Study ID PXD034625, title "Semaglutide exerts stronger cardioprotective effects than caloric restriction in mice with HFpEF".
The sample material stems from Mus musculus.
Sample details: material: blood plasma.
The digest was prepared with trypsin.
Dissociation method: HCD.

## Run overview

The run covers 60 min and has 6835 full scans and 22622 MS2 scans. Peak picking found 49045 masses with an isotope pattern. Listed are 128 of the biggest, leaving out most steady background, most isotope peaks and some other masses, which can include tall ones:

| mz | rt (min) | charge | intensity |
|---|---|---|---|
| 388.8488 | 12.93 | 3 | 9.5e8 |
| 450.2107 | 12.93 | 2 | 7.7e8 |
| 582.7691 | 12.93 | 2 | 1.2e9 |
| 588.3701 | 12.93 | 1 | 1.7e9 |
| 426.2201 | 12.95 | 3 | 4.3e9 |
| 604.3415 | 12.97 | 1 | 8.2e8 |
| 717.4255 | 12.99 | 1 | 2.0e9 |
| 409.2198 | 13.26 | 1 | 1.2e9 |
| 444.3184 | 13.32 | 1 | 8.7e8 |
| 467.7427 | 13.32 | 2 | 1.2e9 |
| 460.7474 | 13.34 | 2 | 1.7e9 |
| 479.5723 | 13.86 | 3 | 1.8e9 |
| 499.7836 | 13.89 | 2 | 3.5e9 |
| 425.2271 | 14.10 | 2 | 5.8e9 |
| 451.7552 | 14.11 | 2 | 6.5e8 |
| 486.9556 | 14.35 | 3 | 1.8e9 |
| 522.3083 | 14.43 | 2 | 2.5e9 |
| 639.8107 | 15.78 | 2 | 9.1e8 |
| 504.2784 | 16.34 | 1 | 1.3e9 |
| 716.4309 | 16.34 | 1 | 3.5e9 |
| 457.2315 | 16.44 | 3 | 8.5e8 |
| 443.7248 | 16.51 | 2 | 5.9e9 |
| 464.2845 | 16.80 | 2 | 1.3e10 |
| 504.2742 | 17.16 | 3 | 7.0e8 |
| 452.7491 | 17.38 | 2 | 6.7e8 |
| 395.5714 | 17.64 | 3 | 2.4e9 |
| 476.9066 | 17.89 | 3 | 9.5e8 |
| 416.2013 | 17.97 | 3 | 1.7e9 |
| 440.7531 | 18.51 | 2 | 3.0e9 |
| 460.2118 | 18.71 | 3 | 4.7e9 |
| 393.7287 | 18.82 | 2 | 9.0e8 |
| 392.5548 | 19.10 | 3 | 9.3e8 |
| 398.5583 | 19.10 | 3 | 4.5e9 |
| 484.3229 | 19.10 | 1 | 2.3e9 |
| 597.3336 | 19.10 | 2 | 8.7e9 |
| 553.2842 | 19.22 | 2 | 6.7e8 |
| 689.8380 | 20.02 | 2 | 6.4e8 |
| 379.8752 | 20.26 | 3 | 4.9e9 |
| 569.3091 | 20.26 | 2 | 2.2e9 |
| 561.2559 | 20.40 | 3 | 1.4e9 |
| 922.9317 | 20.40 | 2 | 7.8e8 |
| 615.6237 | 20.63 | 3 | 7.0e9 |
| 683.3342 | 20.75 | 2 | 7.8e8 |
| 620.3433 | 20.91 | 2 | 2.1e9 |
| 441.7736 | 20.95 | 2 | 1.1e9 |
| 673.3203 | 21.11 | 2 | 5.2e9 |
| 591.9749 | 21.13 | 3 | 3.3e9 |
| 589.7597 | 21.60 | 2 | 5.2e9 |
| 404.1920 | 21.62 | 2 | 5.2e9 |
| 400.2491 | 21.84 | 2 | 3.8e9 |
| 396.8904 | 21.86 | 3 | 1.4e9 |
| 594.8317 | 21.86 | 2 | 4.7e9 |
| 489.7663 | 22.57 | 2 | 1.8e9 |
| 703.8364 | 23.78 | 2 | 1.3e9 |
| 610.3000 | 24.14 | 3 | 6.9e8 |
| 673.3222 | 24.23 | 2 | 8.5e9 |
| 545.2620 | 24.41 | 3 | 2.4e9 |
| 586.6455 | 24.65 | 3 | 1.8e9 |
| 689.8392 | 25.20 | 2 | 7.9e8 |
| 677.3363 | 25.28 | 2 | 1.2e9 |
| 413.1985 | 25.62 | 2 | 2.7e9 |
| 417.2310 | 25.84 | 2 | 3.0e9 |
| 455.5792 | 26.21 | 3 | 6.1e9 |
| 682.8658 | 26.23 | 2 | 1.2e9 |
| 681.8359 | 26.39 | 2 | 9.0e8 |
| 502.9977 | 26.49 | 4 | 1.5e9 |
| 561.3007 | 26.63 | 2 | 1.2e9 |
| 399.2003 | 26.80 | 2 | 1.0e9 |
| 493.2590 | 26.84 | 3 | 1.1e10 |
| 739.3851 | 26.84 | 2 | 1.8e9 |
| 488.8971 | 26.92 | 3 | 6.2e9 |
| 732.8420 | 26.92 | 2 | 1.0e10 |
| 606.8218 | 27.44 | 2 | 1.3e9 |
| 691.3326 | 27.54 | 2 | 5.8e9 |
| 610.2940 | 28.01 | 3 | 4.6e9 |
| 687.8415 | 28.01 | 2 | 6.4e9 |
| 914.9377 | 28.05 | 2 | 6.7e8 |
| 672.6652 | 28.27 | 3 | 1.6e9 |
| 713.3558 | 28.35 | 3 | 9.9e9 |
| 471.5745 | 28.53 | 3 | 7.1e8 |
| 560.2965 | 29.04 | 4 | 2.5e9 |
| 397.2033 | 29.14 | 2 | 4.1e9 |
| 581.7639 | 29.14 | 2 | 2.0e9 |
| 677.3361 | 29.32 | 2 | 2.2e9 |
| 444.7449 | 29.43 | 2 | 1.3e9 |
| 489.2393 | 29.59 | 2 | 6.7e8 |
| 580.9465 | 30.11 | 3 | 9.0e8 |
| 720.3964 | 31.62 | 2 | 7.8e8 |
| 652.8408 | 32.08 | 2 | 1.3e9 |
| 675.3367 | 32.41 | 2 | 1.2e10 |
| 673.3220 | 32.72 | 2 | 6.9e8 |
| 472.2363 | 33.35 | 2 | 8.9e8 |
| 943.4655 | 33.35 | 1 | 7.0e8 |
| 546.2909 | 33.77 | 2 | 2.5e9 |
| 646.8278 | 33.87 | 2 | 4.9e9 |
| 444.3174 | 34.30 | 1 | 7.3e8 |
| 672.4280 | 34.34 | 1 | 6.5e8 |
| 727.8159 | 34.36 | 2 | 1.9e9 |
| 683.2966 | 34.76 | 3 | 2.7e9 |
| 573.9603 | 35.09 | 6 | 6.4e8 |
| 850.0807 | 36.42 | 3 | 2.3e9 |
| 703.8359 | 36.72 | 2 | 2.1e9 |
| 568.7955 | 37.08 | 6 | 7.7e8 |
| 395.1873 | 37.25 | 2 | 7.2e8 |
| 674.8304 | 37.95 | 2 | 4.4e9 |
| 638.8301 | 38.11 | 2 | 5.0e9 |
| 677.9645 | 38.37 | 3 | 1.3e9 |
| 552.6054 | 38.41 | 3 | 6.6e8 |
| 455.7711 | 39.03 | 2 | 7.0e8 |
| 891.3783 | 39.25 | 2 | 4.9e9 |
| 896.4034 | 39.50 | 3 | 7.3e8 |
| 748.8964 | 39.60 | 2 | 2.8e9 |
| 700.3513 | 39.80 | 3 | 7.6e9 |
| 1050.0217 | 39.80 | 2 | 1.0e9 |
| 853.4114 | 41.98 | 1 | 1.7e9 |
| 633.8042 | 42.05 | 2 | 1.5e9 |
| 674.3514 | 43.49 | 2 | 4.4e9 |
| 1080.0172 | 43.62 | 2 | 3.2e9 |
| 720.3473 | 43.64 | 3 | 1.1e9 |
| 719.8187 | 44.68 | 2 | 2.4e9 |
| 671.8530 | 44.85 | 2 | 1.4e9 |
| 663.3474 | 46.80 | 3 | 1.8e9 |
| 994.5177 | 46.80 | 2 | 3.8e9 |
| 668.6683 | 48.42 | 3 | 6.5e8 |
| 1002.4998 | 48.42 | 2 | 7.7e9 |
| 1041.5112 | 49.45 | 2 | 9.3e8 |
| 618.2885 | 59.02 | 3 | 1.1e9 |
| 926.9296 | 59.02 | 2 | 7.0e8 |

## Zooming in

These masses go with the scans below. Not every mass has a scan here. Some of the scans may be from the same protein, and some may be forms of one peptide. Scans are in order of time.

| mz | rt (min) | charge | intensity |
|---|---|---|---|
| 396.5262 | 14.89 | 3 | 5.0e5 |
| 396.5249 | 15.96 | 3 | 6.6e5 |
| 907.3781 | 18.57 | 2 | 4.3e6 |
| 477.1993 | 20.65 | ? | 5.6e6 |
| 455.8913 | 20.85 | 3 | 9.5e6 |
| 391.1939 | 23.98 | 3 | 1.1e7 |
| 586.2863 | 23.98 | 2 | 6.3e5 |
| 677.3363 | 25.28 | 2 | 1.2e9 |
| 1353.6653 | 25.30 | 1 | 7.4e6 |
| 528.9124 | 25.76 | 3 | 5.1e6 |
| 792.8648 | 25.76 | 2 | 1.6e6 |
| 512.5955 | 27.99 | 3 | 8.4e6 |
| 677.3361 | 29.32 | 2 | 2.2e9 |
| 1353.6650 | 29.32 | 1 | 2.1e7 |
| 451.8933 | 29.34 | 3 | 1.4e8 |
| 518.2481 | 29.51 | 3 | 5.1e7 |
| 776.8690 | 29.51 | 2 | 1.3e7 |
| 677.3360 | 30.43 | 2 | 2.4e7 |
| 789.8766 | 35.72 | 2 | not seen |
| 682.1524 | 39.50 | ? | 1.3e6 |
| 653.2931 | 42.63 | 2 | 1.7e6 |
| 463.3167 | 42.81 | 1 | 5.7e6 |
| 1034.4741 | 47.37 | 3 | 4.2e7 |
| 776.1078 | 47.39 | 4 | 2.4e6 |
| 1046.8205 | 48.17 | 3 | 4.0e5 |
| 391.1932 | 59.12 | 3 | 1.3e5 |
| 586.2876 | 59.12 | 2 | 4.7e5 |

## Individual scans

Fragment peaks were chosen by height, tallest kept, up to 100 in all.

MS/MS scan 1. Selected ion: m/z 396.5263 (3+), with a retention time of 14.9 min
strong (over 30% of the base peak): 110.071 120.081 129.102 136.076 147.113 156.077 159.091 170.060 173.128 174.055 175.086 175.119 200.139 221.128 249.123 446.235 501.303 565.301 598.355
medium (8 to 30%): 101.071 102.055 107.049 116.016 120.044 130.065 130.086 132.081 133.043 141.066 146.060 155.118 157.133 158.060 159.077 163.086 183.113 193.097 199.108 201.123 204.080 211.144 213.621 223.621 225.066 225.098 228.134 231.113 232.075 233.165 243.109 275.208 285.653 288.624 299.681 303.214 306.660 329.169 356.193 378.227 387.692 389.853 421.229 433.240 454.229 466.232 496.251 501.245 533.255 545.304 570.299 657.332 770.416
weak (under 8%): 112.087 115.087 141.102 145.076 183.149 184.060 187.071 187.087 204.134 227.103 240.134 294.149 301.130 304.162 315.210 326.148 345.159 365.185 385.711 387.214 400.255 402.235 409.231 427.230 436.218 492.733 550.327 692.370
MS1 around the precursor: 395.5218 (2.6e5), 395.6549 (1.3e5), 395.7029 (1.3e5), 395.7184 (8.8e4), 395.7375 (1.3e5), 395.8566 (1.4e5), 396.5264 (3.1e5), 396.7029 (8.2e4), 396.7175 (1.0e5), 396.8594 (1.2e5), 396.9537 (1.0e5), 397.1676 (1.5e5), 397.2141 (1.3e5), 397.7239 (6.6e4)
Putative peptide: no peptide assigned

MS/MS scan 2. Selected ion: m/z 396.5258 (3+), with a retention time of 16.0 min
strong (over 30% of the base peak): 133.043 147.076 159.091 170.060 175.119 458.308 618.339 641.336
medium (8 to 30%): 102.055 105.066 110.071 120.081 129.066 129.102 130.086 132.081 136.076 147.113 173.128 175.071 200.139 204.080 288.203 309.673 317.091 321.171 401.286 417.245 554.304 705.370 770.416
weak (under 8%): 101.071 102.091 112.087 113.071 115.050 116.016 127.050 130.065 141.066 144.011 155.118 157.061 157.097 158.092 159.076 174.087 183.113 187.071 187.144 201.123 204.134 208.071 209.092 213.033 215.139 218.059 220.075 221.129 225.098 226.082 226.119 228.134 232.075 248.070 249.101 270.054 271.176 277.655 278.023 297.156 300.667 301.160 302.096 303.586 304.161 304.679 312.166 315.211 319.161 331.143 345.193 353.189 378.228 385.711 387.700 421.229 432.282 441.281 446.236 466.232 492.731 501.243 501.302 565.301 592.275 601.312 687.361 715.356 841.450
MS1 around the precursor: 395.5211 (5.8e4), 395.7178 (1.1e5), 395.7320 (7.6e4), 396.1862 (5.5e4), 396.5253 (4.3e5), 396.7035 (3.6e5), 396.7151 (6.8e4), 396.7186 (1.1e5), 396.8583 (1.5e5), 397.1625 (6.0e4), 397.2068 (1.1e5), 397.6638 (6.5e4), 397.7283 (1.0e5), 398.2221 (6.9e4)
Putative peptide: unidentified

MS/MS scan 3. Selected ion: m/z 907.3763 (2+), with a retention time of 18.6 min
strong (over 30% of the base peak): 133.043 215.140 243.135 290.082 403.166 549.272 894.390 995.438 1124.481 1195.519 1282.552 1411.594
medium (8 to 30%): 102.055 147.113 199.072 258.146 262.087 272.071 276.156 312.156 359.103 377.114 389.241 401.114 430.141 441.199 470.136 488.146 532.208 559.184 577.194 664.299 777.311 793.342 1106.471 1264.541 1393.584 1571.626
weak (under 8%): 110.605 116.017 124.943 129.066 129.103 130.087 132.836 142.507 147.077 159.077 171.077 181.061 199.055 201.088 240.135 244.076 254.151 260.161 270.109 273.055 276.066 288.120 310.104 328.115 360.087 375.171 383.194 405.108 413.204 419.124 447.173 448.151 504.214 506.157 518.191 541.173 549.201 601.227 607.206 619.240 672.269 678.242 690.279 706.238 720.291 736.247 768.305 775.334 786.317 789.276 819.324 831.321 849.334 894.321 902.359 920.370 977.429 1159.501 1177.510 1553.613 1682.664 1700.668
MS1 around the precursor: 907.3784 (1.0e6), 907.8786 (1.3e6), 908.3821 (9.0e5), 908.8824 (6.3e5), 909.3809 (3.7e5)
Putative peptide: IEC[Carbamidomethyl]ESAETTEDC[Carbamidomethyl]IEK
Match confidence: confident, 99%
Fragment annotation:
ion	m/z
y11	1282.552
y8	995.438
y9	1124.481
int. EC[Carbamidomethyl]	290.082
Imm-C(cam)	133.043
y10	1195.519
b2	243.135
a2	215.140
y7	894.390
b3	403.166
y12	1411.594
y4	549.272
y13	1571.626
int. C[Carbamidomethyl]ES	377.114
y5	664.299
int. EC[Carbamidomethyl]-CO	262.087
y6	793.342
int. EC[Carbamidomethyl]-H2O	272.071
y9-H2O	1106.471
int. C[Carbamidomethyl]ES-H2O	359.103
y2	276.156
y11-H2O	1264.541
y1	147.113
y12-H2O	1393.584
int. EC[Carbamidomethyl]E-H2O	401.114
y2-H2O	258.146
y3	389.241
Imm-E	102.055
b4	532.208
y13-H2O++	777.311
int. EC[Carbamidomethyl]E	419.124
int. EC[Carbamidomethyl]ES	506.157
int. C[Carbamidomethyl]ESA	448.151
y1-NH3	130.087
y1-H2O	129.103
b5	619.240
y8-H2O	977.429
a3	375.171
b6	690.279
y14	1700.668
int. ESA	288.120
y13-H2O	1553.613
y10-H2O	1177.510
y13++	786.317
b5-H2O	601.227
int. ESA-H2O	270.109
a4	504.214
y14-H2O	1682.664
int. AE	201.088
int. DC[Carbamidomethyl]	276.066
y6-H2O	775.334
int. EDC[Carbamidomethyl]	405.108
b7	819.324
b6-H2O	672.269
int. TTED	447.173
int. SA	159.077
b8	920.370
int. EDC[Carbamidomethyl]I	518.191
b8-H2O	902.359

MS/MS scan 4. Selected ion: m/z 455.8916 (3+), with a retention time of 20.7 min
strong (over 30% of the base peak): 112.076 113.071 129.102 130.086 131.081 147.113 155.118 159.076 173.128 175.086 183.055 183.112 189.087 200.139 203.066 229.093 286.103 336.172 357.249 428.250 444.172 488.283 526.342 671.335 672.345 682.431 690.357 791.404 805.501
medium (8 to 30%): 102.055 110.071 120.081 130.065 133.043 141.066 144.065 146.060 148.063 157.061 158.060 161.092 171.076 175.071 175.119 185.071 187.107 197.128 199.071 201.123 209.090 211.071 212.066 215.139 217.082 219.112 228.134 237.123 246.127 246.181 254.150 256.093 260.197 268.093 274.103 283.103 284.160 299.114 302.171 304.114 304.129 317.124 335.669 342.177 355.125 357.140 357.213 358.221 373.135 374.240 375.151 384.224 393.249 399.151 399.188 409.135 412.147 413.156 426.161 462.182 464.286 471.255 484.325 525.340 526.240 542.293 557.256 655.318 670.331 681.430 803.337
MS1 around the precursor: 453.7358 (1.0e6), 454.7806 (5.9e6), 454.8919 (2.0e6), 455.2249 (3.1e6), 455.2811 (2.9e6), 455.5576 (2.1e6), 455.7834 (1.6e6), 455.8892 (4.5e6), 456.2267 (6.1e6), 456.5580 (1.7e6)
Putative peptide: ASDTSITW[Oxidation]NNLK
Match confidence: fairly confident, 90%
Fragment annotation:
ion	m/z
a2	131.081
y1	147.113
y1-H2O	129.102
y4	488.283
b2	159.076
int. SDT-H2O	286.103
y6	791.404
y1-NH3	130.086
b5-H2O	444.172
y5	690.357
int. SDT	304.114
y3	374.240
b3-H2O	256.093
y2	260.197
y4-NH3	471.255
b3	274.103
b4-H2O	357.140
b5	462.182
b4	375.151
int. TSI-H2O	284.160
b2-H2O	141.066
int. TSI	302.171
int. NNL	342.177
b6-H2O	557.256
y3-NH3	357.213

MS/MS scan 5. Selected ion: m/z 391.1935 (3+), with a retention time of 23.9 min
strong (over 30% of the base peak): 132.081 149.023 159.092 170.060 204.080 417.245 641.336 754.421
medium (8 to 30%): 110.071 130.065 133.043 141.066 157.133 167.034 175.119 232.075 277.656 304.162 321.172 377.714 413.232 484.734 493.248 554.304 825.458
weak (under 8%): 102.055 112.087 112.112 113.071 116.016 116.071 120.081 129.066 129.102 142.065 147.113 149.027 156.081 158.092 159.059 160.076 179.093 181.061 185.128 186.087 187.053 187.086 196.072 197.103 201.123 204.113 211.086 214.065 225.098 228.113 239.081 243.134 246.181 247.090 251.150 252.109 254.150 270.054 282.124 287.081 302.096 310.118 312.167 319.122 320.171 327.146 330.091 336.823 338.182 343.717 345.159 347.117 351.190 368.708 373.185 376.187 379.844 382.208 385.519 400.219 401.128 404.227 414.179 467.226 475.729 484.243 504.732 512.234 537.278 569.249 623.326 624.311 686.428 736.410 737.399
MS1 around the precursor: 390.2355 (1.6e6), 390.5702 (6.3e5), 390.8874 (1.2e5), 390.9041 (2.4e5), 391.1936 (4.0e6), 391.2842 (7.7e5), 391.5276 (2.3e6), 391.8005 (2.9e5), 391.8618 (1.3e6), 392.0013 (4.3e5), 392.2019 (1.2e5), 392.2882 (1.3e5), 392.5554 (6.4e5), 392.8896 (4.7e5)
Putative peptide: WC[Carbamidomethyl]ALSHLER
Match confidence: confident, 99%
Fragment annotation:
ion	m/z
Imm-W	159.092
y5	641.336
y6	754.421
y3	417.245
int. C[Carbamidomethyl]A-CO	204.080
int. C[Carbamidomethyl]A	232.075
Imm-H	110.071
y4	554.304
y5++	321.172
y1	175.119
y4++	277.656
y8-NH3++	484.734
int. AL-CO	157.133
y8++	493.248
y2	304.162
Imm-C(cam)	133.043
y6++	377.714
y7++	413.232
y7	825.458
int. C[Carbamidomethyl]AL	345.159
int. SH	225.098
y5-H2O	623.326
int. LSH	338.182
int. AL	185.128
p-NH3+++	385.519
y8-H2O++	484.243
y5-H2O++	312.167
int. SH-CO	197.103
y5-NH3	624.311
a2	319.122
y6-H2O	736.410
int. LS	201.123
y4-NH3	537.278
Imm-R-NH3	112.087
y3-NH3	400.219
y1-NH3	158.092
int. HL	251.150
Imm-E	102.055
b2	347.117
y7-H2O++	404.227
y6-NH3	737.399
y6-H2O++	368.708
int. LE	243.134
int. SHLE	467.226
int. LSH-H2O	320.171

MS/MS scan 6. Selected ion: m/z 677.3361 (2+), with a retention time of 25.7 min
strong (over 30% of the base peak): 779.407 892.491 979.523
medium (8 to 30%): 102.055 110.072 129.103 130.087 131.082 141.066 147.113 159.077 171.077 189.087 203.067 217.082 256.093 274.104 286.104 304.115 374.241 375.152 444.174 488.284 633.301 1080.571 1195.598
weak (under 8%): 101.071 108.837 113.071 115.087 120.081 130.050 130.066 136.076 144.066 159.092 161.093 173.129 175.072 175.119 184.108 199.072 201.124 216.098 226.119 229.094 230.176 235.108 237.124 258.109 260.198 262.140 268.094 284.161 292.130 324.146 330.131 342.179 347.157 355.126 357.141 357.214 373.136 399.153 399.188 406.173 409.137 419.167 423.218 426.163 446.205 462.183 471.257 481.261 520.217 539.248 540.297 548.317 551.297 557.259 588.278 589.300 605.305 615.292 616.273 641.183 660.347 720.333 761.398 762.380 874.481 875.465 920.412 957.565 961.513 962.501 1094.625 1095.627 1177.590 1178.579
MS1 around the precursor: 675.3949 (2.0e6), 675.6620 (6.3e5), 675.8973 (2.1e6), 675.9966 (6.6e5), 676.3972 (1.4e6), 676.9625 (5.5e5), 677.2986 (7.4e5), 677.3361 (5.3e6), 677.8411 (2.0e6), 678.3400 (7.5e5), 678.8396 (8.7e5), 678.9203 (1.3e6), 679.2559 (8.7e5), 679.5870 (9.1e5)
Compared with scan 4, this peptide measures about 12.00 Da lighter. Recurring here: that scan's b2, b3, b4, b5, y1, y2, y3 and y4. Shifted by that mass: scan 4's y6 to 779.407.
Putative peptide: ASDTSITW[Trp->Kynurenin]NNLK
Match confidence: fairly confident, 90%
Fragment annotation:
ion	m/z
y6	779.407
y8	979.523
y7	892.491
b2	159.077
b3-H2O	256.093
int. SDT-H2O	286.104
y9	1080.571
y4	488.284
a2	131.082
y1	147.113
int. DT	217.082
y10	1195.598
y1-H2O	129.103
b5-H2O	444.174
int. TS	189.087
b3	274.104
b2-H2O	141.066
int. SDT	304.115
b4	375.152
y1-NH3	130.087
y3	374.241
int. TS-H2O	171.077
int. SD	203.067
y11-NH3++	633.301
b4-H2O	357.141
int. TW[Trp->Kynurenin]NN	520.217
y6-NH3	762.380
int. TW[Trp->Kynurenin]	292.130
y4-NH3	471.257
int. SI-CO	173.129
int. DT-H2O	199.072
y2	260.198
b6-H2O	557.259
b5	462.183
y8-NH3	962.501
int. NN	229.094
y8-H2O	961.513
int. TS-CO	161.093
int. SI	201.124
y8-H2O++	481.261
y10-H2O	1177.590
int. NNL	342.179
y6-H2O	761.398
y10-H2O++	589.300
y7-NH3	875.465
y3-NH3	357.214
int. W[Trp->Kynurenin]NN	419.167
y10-NH3	1178.579
a4	347.157
int. SD-CO	175.072
y7-H2O	874.481
int. TW[Trp->Kynurenin]N	406.173
Imm-W	159.092

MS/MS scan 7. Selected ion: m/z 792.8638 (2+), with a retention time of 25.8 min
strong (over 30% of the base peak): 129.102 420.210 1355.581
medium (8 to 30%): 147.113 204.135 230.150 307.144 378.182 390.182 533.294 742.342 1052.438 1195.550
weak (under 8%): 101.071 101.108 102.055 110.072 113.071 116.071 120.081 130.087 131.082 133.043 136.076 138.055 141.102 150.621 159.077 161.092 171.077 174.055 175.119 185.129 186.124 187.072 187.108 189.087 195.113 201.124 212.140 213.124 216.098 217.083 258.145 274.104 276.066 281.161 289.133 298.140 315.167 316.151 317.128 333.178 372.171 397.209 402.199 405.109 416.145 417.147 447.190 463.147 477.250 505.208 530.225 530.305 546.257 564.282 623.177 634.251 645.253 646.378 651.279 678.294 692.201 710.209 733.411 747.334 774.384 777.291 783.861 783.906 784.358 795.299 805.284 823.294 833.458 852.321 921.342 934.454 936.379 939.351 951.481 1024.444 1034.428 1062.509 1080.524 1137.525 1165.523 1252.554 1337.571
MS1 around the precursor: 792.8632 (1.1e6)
Putative peptide: TKC[Carbamidomethyl]DEW[Dioxidation]SIISEGK
Match confidence: fairly confident, 90%
Fragment annotation:
ion	m/z
y1-H2O	129.102
y11	1355.581
y4	420.210
y2	204.135
b2	230.150
y5	533.294
y10	1195.550
y1	147.113
b8	1052.438
b3	390.182
y12++	742.342
y1-NH3	130.087
y3	333.178
y9	1080.524
b2-H2O	212.140
y2-H2O	186.124
y7	733.411
y3-H2O	315.167
b9	1165.523
y8	951.481
y6	646.378
b7	939.351
Imm-E	102.055
Imm-C(cam)	133.043
int. C[Carbamidomethyl]DE	405.109
int. C[Carbamidomethyl]DEW[Dioxidation]	623.177
b4	505.208
y11-H2O	1337.571
a8	1024.444
b8-H2O	1034.428
int. EG-CO	159.077
int. SI	201.124
y11++	678.294
int. C[Carbamidomethyl]D	276.066
y2-NH3	187.108
b6	852.321
y8-NH3	934.454
p-NH3++	784.358
b2-NH3	213.124
y4-H2O	402.199
p-H2O++	783.861
b5	634.251
int. SE	217.083
Imm-K	101.108
int. SE-CO	189.087
b7-H2O	921.342
b3-H2O	372.171
a9	1137.525
b10	1252.554
int. SEG	274.104
int. DEW[Dioxidation]	463.147
y9-H2O	1062.509
int. KC[Carbamidomethyl]	289.133
y3-NH3	316.151
int. EG	187.072

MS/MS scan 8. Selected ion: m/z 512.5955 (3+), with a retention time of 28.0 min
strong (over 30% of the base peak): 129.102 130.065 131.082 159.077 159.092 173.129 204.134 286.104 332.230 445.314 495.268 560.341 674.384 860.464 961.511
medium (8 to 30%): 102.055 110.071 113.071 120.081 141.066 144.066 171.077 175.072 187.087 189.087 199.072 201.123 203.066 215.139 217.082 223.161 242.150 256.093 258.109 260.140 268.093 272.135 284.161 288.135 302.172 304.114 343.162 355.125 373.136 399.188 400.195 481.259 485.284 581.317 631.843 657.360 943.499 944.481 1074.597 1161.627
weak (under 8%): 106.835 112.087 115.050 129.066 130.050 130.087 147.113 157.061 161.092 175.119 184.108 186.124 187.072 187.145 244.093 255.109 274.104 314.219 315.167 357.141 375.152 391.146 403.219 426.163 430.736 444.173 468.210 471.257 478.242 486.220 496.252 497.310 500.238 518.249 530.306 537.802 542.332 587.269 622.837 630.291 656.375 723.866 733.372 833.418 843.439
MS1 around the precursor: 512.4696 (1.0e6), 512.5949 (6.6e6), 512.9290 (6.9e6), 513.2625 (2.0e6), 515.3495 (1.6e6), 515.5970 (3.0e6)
Against scan 4, this peptide measures about 170.11 Da heavier. Recurring here: that scan's b2, b3, b4 and y1. Shifted by that mass: scan 4's y5 to 860.464 (y7 here), y6 to 961.511 (y8 here).
Putative peptide: ASDTSITWNN[Deamidated]LKGK
Match confidence: confident, 98%
Fragment annotation:
ion	m/z
y8	961.511
a2	131.082
y6	674.384
Imm-W	159.092
b2	159.077
y4	445.314
y7	860.464
y5	560.341
int. SDT-H2O	286.104
y1-H2O	129.102
int. SI-CO	173.129
y2	204.134
y3	332.230
int. TS	189.087
b2-H2O	141.066
int. SI	201.123
int. TW-CO	260.140
b3-H2O	256.093
int. SD	203.066
int. SDT	304.114
y8++	481.259
int. DT	217.082
int. TW	288.135
y9	1074.597
int. DT-H2O	199.072
y10	1161.627
int. TS-H2O	171.077
int. TSI-H2O	284.161
y11++	631.843
y8-NH3	944.481
int. TSI	302.172
y8-H2O	943.499
int. IT	215.139
y4++	223.161
int. SD-CO	175.072
y10++	581.317
int. NN[Deamidated]L	343.162
y6-NH3	657.360
y3-H2O	314.219
b3	274.104
y7-NH3	843.439
b4	375.152
int. TS-CO	161.092
y1	147.113
int. NN[Deamidated]LK	471.257
b5-H2O	444.173
y2-H2O	186.124
y9++	537.802
int. IT-CO	187.145
y1-NH3	130.087
int. SDTS	391.146
y11-H2O++	622.837
int. TSIT	403.219
y7++	430.736
y13-H2O++	723.866
b4-H2O	357.141

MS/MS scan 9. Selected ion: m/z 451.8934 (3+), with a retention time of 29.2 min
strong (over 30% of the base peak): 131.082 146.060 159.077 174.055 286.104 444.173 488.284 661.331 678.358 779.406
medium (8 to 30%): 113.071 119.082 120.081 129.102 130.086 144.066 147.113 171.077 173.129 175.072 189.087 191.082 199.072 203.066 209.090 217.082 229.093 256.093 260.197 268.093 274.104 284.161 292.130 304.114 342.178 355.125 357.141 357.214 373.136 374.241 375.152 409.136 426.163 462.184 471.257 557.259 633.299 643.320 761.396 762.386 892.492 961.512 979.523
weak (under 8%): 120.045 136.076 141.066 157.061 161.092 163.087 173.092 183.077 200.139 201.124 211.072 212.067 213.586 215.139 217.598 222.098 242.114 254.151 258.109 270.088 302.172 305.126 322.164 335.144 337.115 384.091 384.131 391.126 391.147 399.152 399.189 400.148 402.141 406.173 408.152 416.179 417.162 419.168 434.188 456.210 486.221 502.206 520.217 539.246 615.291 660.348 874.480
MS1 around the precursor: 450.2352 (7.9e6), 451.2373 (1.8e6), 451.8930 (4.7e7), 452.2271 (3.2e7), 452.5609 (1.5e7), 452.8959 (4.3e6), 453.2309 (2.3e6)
Same neutral mass as scan 6, in a different charge state, but 4 min later. Recurring here: scan 6's b5, y1, y2, y3, y4, y6, y7 and y8.
Putative peptide: ASDTSITW[Trp->Kynurenin]NNLK
Match confidence: fairly confident, 90%
Fragment annotation:
ion	m/z
y6	779.406
y4	488.284
y5	678.358
int. SDT-H2O	286.104
a2	131.082
b5-H2O	444.173
b2	159.077
y5-NH3	661.331
int. TS	189.087
int. NN	229.093
y1	147.113
int. SD	203.066
int. SDT	304.114
y3	374.241
int. DT	217.082
y4-NH3	471.257
y1-H2O	129.102
y2	260.197
int. TS-H2O	171.077
int. DT-H2O	199.072
b5	462.184
int. SI-CO	173.129
b3-H2O	256.093
b4	375.152
y1-NH3	130.086
y6-H2O	761.396
b4-H2O	357.141
int. TW[Trp->Kynurenin]	292.130
y7	892.492
y8	979.523
int. NNL	342.178
b3	274.104
int. TSI-H2O	284.161
y3-NH3	357.214
y6-NH3	762.386
y8-H2O	961.512
int. SD-CO	175.072
b6-H2O	557.259
int. W[Trp->Kynurenin]NN	419.168
int. TW[Trp->Kynurenin]NN	520.217
int. SDTS	391.147
int. SI	201.124
int. TSI	302.172
int. IT	215.139
y7-H2O	874.480
int. W[Trp->Kynurenin]N	305.126
int. TS-CO	161.092
b2-H2O	141.066
int. TW[Trp->Kynurenin]N	406.173
a5	434.188

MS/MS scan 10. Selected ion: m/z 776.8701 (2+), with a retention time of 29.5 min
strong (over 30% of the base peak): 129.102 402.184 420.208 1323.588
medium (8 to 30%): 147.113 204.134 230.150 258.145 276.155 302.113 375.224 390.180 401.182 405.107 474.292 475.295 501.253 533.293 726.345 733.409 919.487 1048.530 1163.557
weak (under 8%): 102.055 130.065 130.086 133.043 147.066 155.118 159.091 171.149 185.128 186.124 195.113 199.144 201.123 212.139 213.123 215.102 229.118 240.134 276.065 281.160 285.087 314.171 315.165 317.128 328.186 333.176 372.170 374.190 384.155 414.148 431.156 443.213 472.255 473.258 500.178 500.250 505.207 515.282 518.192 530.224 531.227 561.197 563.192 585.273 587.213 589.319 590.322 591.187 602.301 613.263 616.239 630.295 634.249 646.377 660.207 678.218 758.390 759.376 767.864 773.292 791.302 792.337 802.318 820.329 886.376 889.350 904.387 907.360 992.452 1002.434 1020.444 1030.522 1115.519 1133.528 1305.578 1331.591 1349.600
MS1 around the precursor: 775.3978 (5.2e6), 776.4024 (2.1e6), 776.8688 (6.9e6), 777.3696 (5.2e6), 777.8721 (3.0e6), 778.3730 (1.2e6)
Relative to scan 7, the neutral mass is about 31.99 Da lighter. The peaks in common include scan 7's b5, y1, y2, y3, y4, y5, y6 and y7. Moved by the same mass: scan 7's b6 to 820.329, b7 to 907.360, b8 to 1020.444, b9 to 1133.528, y8 to 919.487.
Putative peptide: TKC[Carbamidomethyl]DEWSIISEGK
Match confidence: confident, 99%
Fragment annotation:
ion	m/z
y1-H2O	129.102
y11	1323.588
y4	420.208
b2	230.150
y2	204.134
y5	533.293
y7	733.409
y10	1163.557
y8	919.487
y1	147.113
y12++	726.345
int. C[Carbamidomethyl]DE	405.107
b3	390.180
y9	1048.530
b2-H2O	212.139
b8	1020.444
Imm-W	159.091
y6	646.377
y3	333.176
y2-H2O	186.124
y3-H2O	315.165
b9	1133.528
y1-NH3	130.086
b4	505.207
int. C[Carbamidomethyl]DEW	591.187
b6	820.329
b7	907.360
b5	634.249
p-H2O++	767.864
int. C[Carbamidomethyl]D	276.065
y11-H2O	1305.578
int. DEW	431.156
b8-H2O	1002.434
b7-H2O	889.350
a6	792.337
int. SI	201.123
b2-NH3	213.123
y5-H2O	515.282
Imm-C(cam)	133.043
a8	992.452
b3-H2O	372.170
Imm-E	102.055
b9-H2O	1115.519
y9-H2O	1030.522
b5-H2O	616.239
b11-H2O	1331.591
b6-H2O	802.318
b11	1349.600

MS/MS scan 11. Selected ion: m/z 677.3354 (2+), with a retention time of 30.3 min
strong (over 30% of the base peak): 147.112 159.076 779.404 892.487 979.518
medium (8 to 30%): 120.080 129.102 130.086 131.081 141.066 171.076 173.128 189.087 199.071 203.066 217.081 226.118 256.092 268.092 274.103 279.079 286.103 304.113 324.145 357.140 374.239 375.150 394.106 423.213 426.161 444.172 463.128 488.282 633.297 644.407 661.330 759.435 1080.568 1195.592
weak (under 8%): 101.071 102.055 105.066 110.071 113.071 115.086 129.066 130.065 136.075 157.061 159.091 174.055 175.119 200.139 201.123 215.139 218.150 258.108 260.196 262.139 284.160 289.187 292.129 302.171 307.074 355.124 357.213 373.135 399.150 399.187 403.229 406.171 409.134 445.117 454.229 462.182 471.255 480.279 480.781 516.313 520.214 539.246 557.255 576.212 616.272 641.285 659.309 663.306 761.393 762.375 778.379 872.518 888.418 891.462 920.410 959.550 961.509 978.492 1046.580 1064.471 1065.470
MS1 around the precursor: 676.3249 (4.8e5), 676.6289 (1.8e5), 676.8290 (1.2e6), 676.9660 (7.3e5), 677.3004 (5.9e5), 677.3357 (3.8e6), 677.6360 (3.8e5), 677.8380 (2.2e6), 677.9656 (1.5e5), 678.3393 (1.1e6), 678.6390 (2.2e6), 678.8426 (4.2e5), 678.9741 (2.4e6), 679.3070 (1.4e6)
Same precursor as scan 6, but 5 min later. Recurring here: scan 6's y2, y3, y4, y6, y7, y8, y9 and y10.
Putative peptide: ASDTSITW[Trp->Kynurenin]NNLK
Match confidence: fairly confident, 90%
Fragment annotation:
ion	m/z
y6	779.404
y8	979.518
y1	147.112
y7	892.487
b2	159.076
y1-H2O	129.102
b3-H2O	256.092
int. SDT-H2O	286.103
a2	131.081
int. TS	189.087
y4	488.282
y1-NH3	130.086
int. DT	217.081
y3	374.239
b5-H2O	444.172
int. TS-H2O	171.076
b4	375.150
int. SI-CO	173.128
y10	1195.592
int. SDT	304.113
y9	1080.568
b3	274.103
b2-H2O	141.066
int. SD	203.066
y5-NH3	661.330
y11-NH3++	633.297
b4-H2O	357.140
int. DT-H2O	199.071
y4-NH3	471.255
int. TSI-H2O	284.160
Imm-W	159.091
int. IT	215.139
y6-NH3	762.375
y2	260.196
y6-H2O	761.393
y8-H2O	961.509
y3-NH3	357.213
int. SI	201.123
int. TW[Trp->Kynurenin]	292.129
b5	462.182
int. TW[Trp->Kynurenin]NN	520.214
b6-H2O	557.255
int. TSI	302.171
int. TW[Trp->Kynurenin]N	406.171

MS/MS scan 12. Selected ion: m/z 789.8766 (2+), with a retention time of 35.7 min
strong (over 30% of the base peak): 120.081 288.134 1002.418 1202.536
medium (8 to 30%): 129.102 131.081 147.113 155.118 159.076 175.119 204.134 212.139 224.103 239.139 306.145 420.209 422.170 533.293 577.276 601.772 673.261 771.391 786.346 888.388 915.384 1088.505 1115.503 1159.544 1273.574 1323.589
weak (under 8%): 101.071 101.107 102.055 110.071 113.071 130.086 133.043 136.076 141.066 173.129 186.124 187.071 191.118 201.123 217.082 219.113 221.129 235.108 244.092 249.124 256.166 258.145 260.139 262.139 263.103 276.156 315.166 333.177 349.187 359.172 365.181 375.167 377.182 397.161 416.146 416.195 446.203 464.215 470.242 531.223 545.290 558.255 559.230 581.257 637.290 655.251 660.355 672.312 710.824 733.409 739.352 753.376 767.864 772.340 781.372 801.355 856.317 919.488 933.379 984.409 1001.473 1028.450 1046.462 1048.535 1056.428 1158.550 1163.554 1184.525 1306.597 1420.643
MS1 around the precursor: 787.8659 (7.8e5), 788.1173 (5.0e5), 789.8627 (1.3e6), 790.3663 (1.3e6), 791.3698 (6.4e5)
Relative to scan 10, the neutral mass is about 26.01 Da heavier. Recurring here: scan 10's y3, y4, y5, y7, y8, y9, y10 and y11. Shifted by that mass: that scan's b2 to 256.166, b3 to 416.195, b4 to 531.223, b7 to 933.379, b8 to 1046.462.
Putative peptide: [Delta:H(2)C(2)]-TKC[Carbamidomethyl]DEWSIISEGK
Match confidence: fairly confident, 85%
Other possibilities: something else - doubtful, 15%
Fragment annotation:
ion	m/z
y1-H2O	129.102
y11	1323.589
y4	420.209
y1	147.113
y2	204.134
b2-NH3	239.139
b9	1159.544
y5	533.293
y1-NH3	130.086
y7	733.409
y10	1163.554
y8	919.488
p-NH3++	781.372
b8	1046.462
b7	933.379
Imm-E	102.055
y3	333.177
b2	256.166
y2-H2O	186.124
y9	1048.535
y3-H2O	315.166
b8-H2O	1028.450
Imm-C(cam)	133.043
b4	531.223
Imm-K	101.107
b3	416.195

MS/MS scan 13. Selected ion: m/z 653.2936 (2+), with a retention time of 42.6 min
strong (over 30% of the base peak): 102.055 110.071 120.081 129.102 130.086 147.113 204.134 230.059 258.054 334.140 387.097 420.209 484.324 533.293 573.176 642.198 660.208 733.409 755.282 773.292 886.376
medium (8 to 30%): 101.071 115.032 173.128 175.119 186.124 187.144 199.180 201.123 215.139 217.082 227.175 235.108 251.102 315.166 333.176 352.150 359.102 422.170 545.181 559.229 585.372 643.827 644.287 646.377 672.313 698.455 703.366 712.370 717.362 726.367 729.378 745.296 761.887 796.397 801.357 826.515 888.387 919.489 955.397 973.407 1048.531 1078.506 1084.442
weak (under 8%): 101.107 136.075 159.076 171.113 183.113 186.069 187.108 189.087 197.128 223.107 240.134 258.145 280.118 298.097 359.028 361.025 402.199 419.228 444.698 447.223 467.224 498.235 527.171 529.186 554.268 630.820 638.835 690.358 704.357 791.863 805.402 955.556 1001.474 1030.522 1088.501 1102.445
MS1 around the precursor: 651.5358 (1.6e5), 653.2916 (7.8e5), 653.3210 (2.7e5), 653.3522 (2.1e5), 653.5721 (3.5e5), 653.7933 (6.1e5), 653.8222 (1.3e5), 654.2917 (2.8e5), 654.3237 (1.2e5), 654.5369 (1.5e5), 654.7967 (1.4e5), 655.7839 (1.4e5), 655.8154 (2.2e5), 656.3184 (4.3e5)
Compared with scan 10, this peptide measures about 247.15 Da lighter. Recurring here: that scan's y2, y3, y4, y5, y6, y7, y8 and y9. Shifted by that mass: scan 10's b4 to 258.054 (b2 here), b5 to 387.097 (b3 here), b6 to 573.176 (b4 here), b7 to 660.208 (b5 here), b8 to 773.292 (b6 here).
Putative peptide: C[Carbamidomethyl]D[Dehydrated]EWSIISEGK
Match confidence: fairly confident, 90%
Fragment annotation:
ion	m/z
y2	204.134
y1-H2O	129.102
b2	258.054
y4	420.209
b3	387.097
b5	660.208
b6-H2O	755.282
b5-H2O	642.198
a2	230.059
b6	773.292
y7	733.409
y1	147.113
b4	573.176
b7	886.376
y5	533.293
Imm-E	102.055
y1-NH3	130.086
int. II-CO	199.180
y3-H2O	315.166
y8	919.489
y9	1048.531
y2-H2O	186.124
y3	333.176
p-H2O++	644.287
a4	545.181
y6	646.377
int. SI-CO	173.128
b8-H2O	955.397
b8	973.407
a3	359.102
int. SE	217.082
int. SI	201.123
b9-H2O	1084.442
int. II	227.175
a6	745.296
y2-NH3	187.108
y4-H2O	402.199
int. SE-CO	189.087
Imm-K	101.107
b9	1102.445
y5-H2O++	258.145
y9-H2O	1030.522
int. SI-H2O	183.113

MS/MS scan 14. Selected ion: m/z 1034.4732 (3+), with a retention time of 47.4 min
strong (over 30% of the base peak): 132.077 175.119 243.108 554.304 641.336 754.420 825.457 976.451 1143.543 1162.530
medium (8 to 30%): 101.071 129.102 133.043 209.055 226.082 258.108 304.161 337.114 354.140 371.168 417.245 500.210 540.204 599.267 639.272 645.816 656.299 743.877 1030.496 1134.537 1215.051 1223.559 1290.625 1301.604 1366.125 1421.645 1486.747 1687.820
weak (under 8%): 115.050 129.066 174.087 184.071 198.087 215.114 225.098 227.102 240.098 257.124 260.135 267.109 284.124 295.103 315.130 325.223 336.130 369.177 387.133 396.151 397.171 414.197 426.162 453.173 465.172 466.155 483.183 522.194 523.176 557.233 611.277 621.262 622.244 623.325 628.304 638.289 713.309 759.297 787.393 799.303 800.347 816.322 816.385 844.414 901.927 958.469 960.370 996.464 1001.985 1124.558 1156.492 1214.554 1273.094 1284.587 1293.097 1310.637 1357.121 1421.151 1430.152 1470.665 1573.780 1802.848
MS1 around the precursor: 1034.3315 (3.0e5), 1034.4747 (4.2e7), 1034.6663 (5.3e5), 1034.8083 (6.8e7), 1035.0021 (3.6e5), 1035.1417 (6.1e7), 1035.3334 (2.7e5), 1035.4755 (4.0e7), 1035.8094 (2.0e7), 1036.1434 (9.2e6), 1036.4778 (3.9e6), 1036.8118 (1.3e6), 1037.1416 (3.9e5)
Compared with scan 5, this peptide measures about 1929.84 Da heavier. Shared peaks include scan 5's y1, y2, y3, y4, y5, y6 and y7.
Putative peptide: NQQEGVC[Carbamidomethyl]PEGSIDNSPVKWC[Trioxidation]ALSHLER
Match confidence: fairly confident, 90%
Fragment annotation:
ion	m/z
y5	641.336
b2	243.108
y6	754.420
y4	554.304
y20++	1143.543
y7	825.457
y8	976.451
y1	175.119
y9	1162.530
y21++	1223.559
y3	417.245
b3	371.168
b2-NH3	226.082
y2	304.161
Imm-Q	101.071
y23++	1301.604
y12	1486.747
y10	1290.625
b4	500.210
y18++	1030.496
y12++	743.877
b3-NH3	354.140
y21-NH3++	1215.051
int. PEGSID	599.267
int. QE	258.108
y25-NH3++	1421.645
y24++	1366.125
y10++	645.816
y14	1687.820
b6	656.299
b6-NH3	639.272
y20-H2O++	1134.537
Imm-C(cam)	133.043
b5-NH3	540.204
b4-NH3	483.183
int. QEG	315.130
int. QE-H2O	240.098
int. PVK	325.223
int. C[Carbamidomethyl]PE	387.133
b5	557.233
y14++	844.414
y21-H2O++	1214.554
y13	1573.780
y5-H2O	623.325
a6	628.304
b7-NH3	799.303
int. QEGV	414.197
y15++	901.927
y13++	787.393
y24-H2O++	1357.121
y15	1802.848
b6-H2O	638.289
b2-H2O	225.098
y22++	1273.094
y26+++	996.464
y23-NH3++	1293.097
int. QQ	257.124
y16++	958.469
a2	215.114
int. PEG	284.124
int. PE	227.102
y17++	1001.985
y25-H2O++	1421.151
y25++	1430.152

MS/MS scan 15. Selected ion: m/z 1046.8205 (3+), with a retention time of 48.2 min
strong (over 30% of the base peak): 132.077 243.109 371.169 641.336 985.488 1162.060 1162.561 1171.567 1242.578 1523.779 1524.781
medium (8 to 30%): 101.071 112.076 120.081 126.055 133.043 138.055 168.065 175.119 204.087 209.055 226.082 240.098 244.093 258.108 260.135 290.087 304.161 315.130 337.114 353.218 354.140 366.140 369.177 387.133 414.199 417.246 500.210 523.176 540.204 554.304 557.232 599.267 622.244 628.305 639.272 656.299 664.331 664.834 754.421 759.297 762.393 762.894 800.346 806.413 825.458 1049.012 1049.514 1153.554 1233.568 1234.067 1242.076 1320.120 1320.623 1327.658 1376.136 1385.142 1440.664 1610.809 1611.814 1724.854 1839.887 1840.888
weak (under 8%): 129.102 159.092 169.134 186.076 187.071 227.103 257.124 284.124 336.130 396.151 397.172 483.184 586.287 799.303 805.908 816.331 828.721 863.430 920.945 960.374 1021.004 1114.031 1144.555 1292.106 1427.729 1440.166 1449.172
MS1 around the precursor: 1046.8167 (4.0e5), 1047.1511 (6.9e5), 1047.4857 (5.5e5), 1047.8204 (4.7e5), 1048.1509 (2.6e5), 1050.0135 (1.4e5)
Relative to scan 14, this peptide measures about 37.04 Da heavier. The peaks in common include that scan's b6, y1, y2, y3, y4, y5, y6 and y7. Shifted by that mass, divided by the ion's charge: scan 14's y10 to 1327.658, y10++ to 664.331, y12 to 1523.779, y12++ to 762.393, y13 to 1610.809.
Putative peptide: NQQEGVC[Carbamidomethyl]PEGSIDNSPVK[Formyl]WC[Carbamidomethyl]ALSHLER
Match confidence: fairly confident, 90%
Fragment annotation:
ion	m/z
y20++ 13C	1162.561
b2	243.109
y20++	1162.060
y9	1171.567
y12 13C	1524.781
y12	1523.779
y5	641.336
y8	985.488
b3	371.169
b2-NH3	226.082
y1	175.119
y7	825.458
y21-NH3++ 13C	1234.067
y10	1327.658
y12++ 13C	762.894
y18++ 13C	1049.514
y4	554.304
y12++	762.393
Imm-Q	101.071
y9-H2O	1153.554
b4	500.210
y21++	1242.076
y25-NH3++ 13C	1440.664
int. PEGSID	599.267
y21-NH3++	1233.568
y15 13C	1840.888
y6	754.421
b6-NH3	639.272
b6	656.299
y13 13C	1611.814
y3	417.246
Imm-C(cam)	133.043
int. PVK[Formyl]	353.218
y14	1724.854
b3-NH3	354.140
y2	304.161
y13	1610.809
b5-NH3	540.204
b5	557.232
int. QEG	315.130
int. QE	258.108
int. C[Carbamidomethyl]PE	387.133
y18++	1049.012
y10++ 13C	664.834
y15	1839.887
y24-NH3++	1376.136
int. QE-H2O	240.098
y10++	664.331
y13++ 13C	806.413
int. QEGV	414.199
a6	628.305
y23++	1320.120
int. PE	227.103
y13++	805.908
b7-NH3	799.303
b4-NH3	483.184
int. PEG	284.124
b7	816.331
y25-NH3++	1440.166
y9++	586.287
int. EG	187.071
Imm-W	159.092
int. QQ	257.124

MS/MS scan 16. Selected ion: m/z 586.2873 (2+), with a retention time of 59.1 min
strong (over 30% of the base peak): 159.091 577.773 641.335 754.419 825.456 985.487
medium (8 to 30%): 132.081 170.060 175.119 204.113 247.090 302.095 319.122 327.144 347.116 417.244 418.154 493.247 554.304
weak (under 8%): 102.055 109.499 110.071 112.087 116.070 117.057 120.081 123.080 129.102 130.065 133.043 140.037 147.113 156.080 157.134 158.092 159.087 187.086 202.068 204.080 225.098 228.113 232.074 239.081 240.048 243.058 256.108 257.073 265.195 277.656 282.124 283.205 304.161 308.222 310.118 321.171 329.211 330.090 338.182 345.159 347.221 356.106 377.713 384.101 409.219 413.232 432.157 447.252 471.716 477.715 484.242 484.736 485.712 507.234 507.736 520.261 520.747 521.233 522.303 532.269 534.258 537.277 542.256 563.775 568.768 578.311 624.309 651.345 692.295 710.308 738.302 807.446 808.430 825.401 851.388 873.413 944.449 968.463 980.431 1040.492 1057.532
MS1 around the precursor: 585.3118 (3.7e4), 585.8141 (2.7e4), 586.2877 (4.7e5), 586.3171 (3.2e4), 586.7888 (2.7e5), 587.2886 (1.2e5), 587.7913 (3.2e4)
The same neutral mass as scan 5, at another charge, but 35 min later. Shared peaks include scan 5's y4++, y5, y5++, y6, y6++, y7, y7++ and y8++.
Putative peptide: WC[Carbamidomethyl]ALSHLER
Match confidence: confident, 99%
Fragment annotation:
ion	m/z
y7	825.456
Imm-W	159.091
p-NH3++	577.773
y8	985.487
y5	641.335
y6	754.419
y1	175.119
y4	554.304
b2	347.116
a2	319.122
y8++	493.247
y3	417.244
b3	418.154
y2	304.161
int. C[Carbamidomethyl]A	232.074
y8-NH3	968.463
y5++	321.171
y7-NH3	808.430
y7++	413.232
int. C[Carbamidomethyl]A-CO	204.080
Imm-C(cam)	133.043
int. SH	225.098
Imm-H	110.071
int. C[Carbamidomethyl]AL	345.159
y5-NH3	624.309
y6++	377.713
y8-H2O++	484.242
int. ALSH	409.219
int. LSH	338.182
y8-NH3++	484.736
y1-NH3	158.092
y7-H2O	807.446
Imm-R-NH3	112.087
y4-NH3	537.277
Imm-E	102.055
y4++	277.656

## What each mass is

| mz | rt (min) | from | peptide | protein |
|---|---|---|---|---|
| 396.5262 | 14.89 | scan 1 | not assigned | - |
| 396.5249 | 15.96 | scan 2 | not assigned | - |
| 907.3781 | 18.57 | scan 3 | IEC[Carbamidomethyl]ESAETTEDC[Carbamidomethyl]IEK | Tf |
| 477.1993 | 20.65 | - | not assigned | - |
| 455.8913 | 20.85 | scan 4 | ASDTSITW[Oxidation]NNLK | Tf |
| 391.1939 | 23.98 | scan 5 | WC[Carbamidomethyl]ALSHLER | Tf |
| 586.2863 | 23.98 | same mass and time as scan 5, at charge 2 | WC[Carbamidomethyl]ALSHLER | Tf |
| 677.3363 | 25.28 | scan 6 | ASDTSITW[Trp->Kynurenin]NNLK | Tf |
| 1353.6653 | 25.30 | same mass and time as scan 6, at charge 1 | ASDTSITW[Trp->Kynurenin]NNLK | Tf |
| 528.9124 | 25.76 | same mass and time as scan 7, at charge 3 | TKC[Carbamidomethyl]DEW[Dioxidation]SIISEGK | Tf |
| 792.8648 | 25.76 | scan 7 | TKC[Carbamidomethyl]DEW[Dioxidation]SIISEGK | Tf |
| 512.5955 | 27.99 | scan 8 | ASDTSITWNN[Deamidated]LKGK | Tf |
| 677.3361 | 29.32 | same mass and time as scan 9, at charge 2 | ASDTSITW[Trp->Kynurenin]NNLK | Tf |
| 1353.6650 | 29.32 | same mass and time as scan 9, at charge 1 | ASDTSITW[Trp->Kynurenin]NNLK | Tf |
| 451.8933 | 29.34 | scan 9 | ASDTSITW[Trp->Kynurenin]NNLK | Tf |
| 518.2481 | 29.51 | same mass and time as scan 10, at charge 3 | TKC[Carbamidomethyl]DEWSIISEGK | Tf |
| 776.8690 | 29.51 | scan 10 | TKC[Carbamidomethyl]DEWSIISEGK | Tf |
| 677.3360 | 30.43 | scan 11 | ASDTSITW[Trp->Kynurenin]NNLK | Tf |
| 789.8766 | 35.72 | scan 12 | [Delta:H(2)C(2)]-TKC[Carbamidomethyl]DEWSIISEGK | Tf |
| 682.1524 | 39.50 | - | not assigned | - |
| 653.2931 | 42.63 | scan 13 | C[Carbamidomethyl]D[Dehydrated]EWSIISEGK | Tf |
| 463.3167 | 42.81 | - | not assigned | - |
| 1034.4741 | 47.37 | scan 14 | NQQEGVC[Carbamidomethyl]PEGSIDNSPVKWC[Trioxidation]ALSHLER | Tf |
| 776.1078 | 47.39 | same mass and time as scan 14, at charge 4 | NQQEGVC[Carbamidomethyl]PEGSIDNSPVKWC[Trioxidation]ALSHLER | Tf |
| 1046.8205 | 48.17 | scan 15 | NQQEGVC[Carbamidomethyl]PEGSIDNSPVK[Formyl]WC[Carbamidomethyl]ALSHLER | Tf |
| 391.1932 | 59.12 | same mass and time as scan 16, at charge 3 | WC[Carbamidomethyl]ALSHLER | Tf |
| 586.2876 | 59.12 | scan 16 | WC[Carbamidomethyl]ALSHLER | Tf |

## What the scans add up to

- Scans 3, 4, 5, 6, 7, 8, 9, 10, 11, 12, 13, 14, 15 and 16: 7 peptides of Serotransferrin (Tf, Q921I1). These scans cover residues 344-398 and 456-469 of its 697 residues.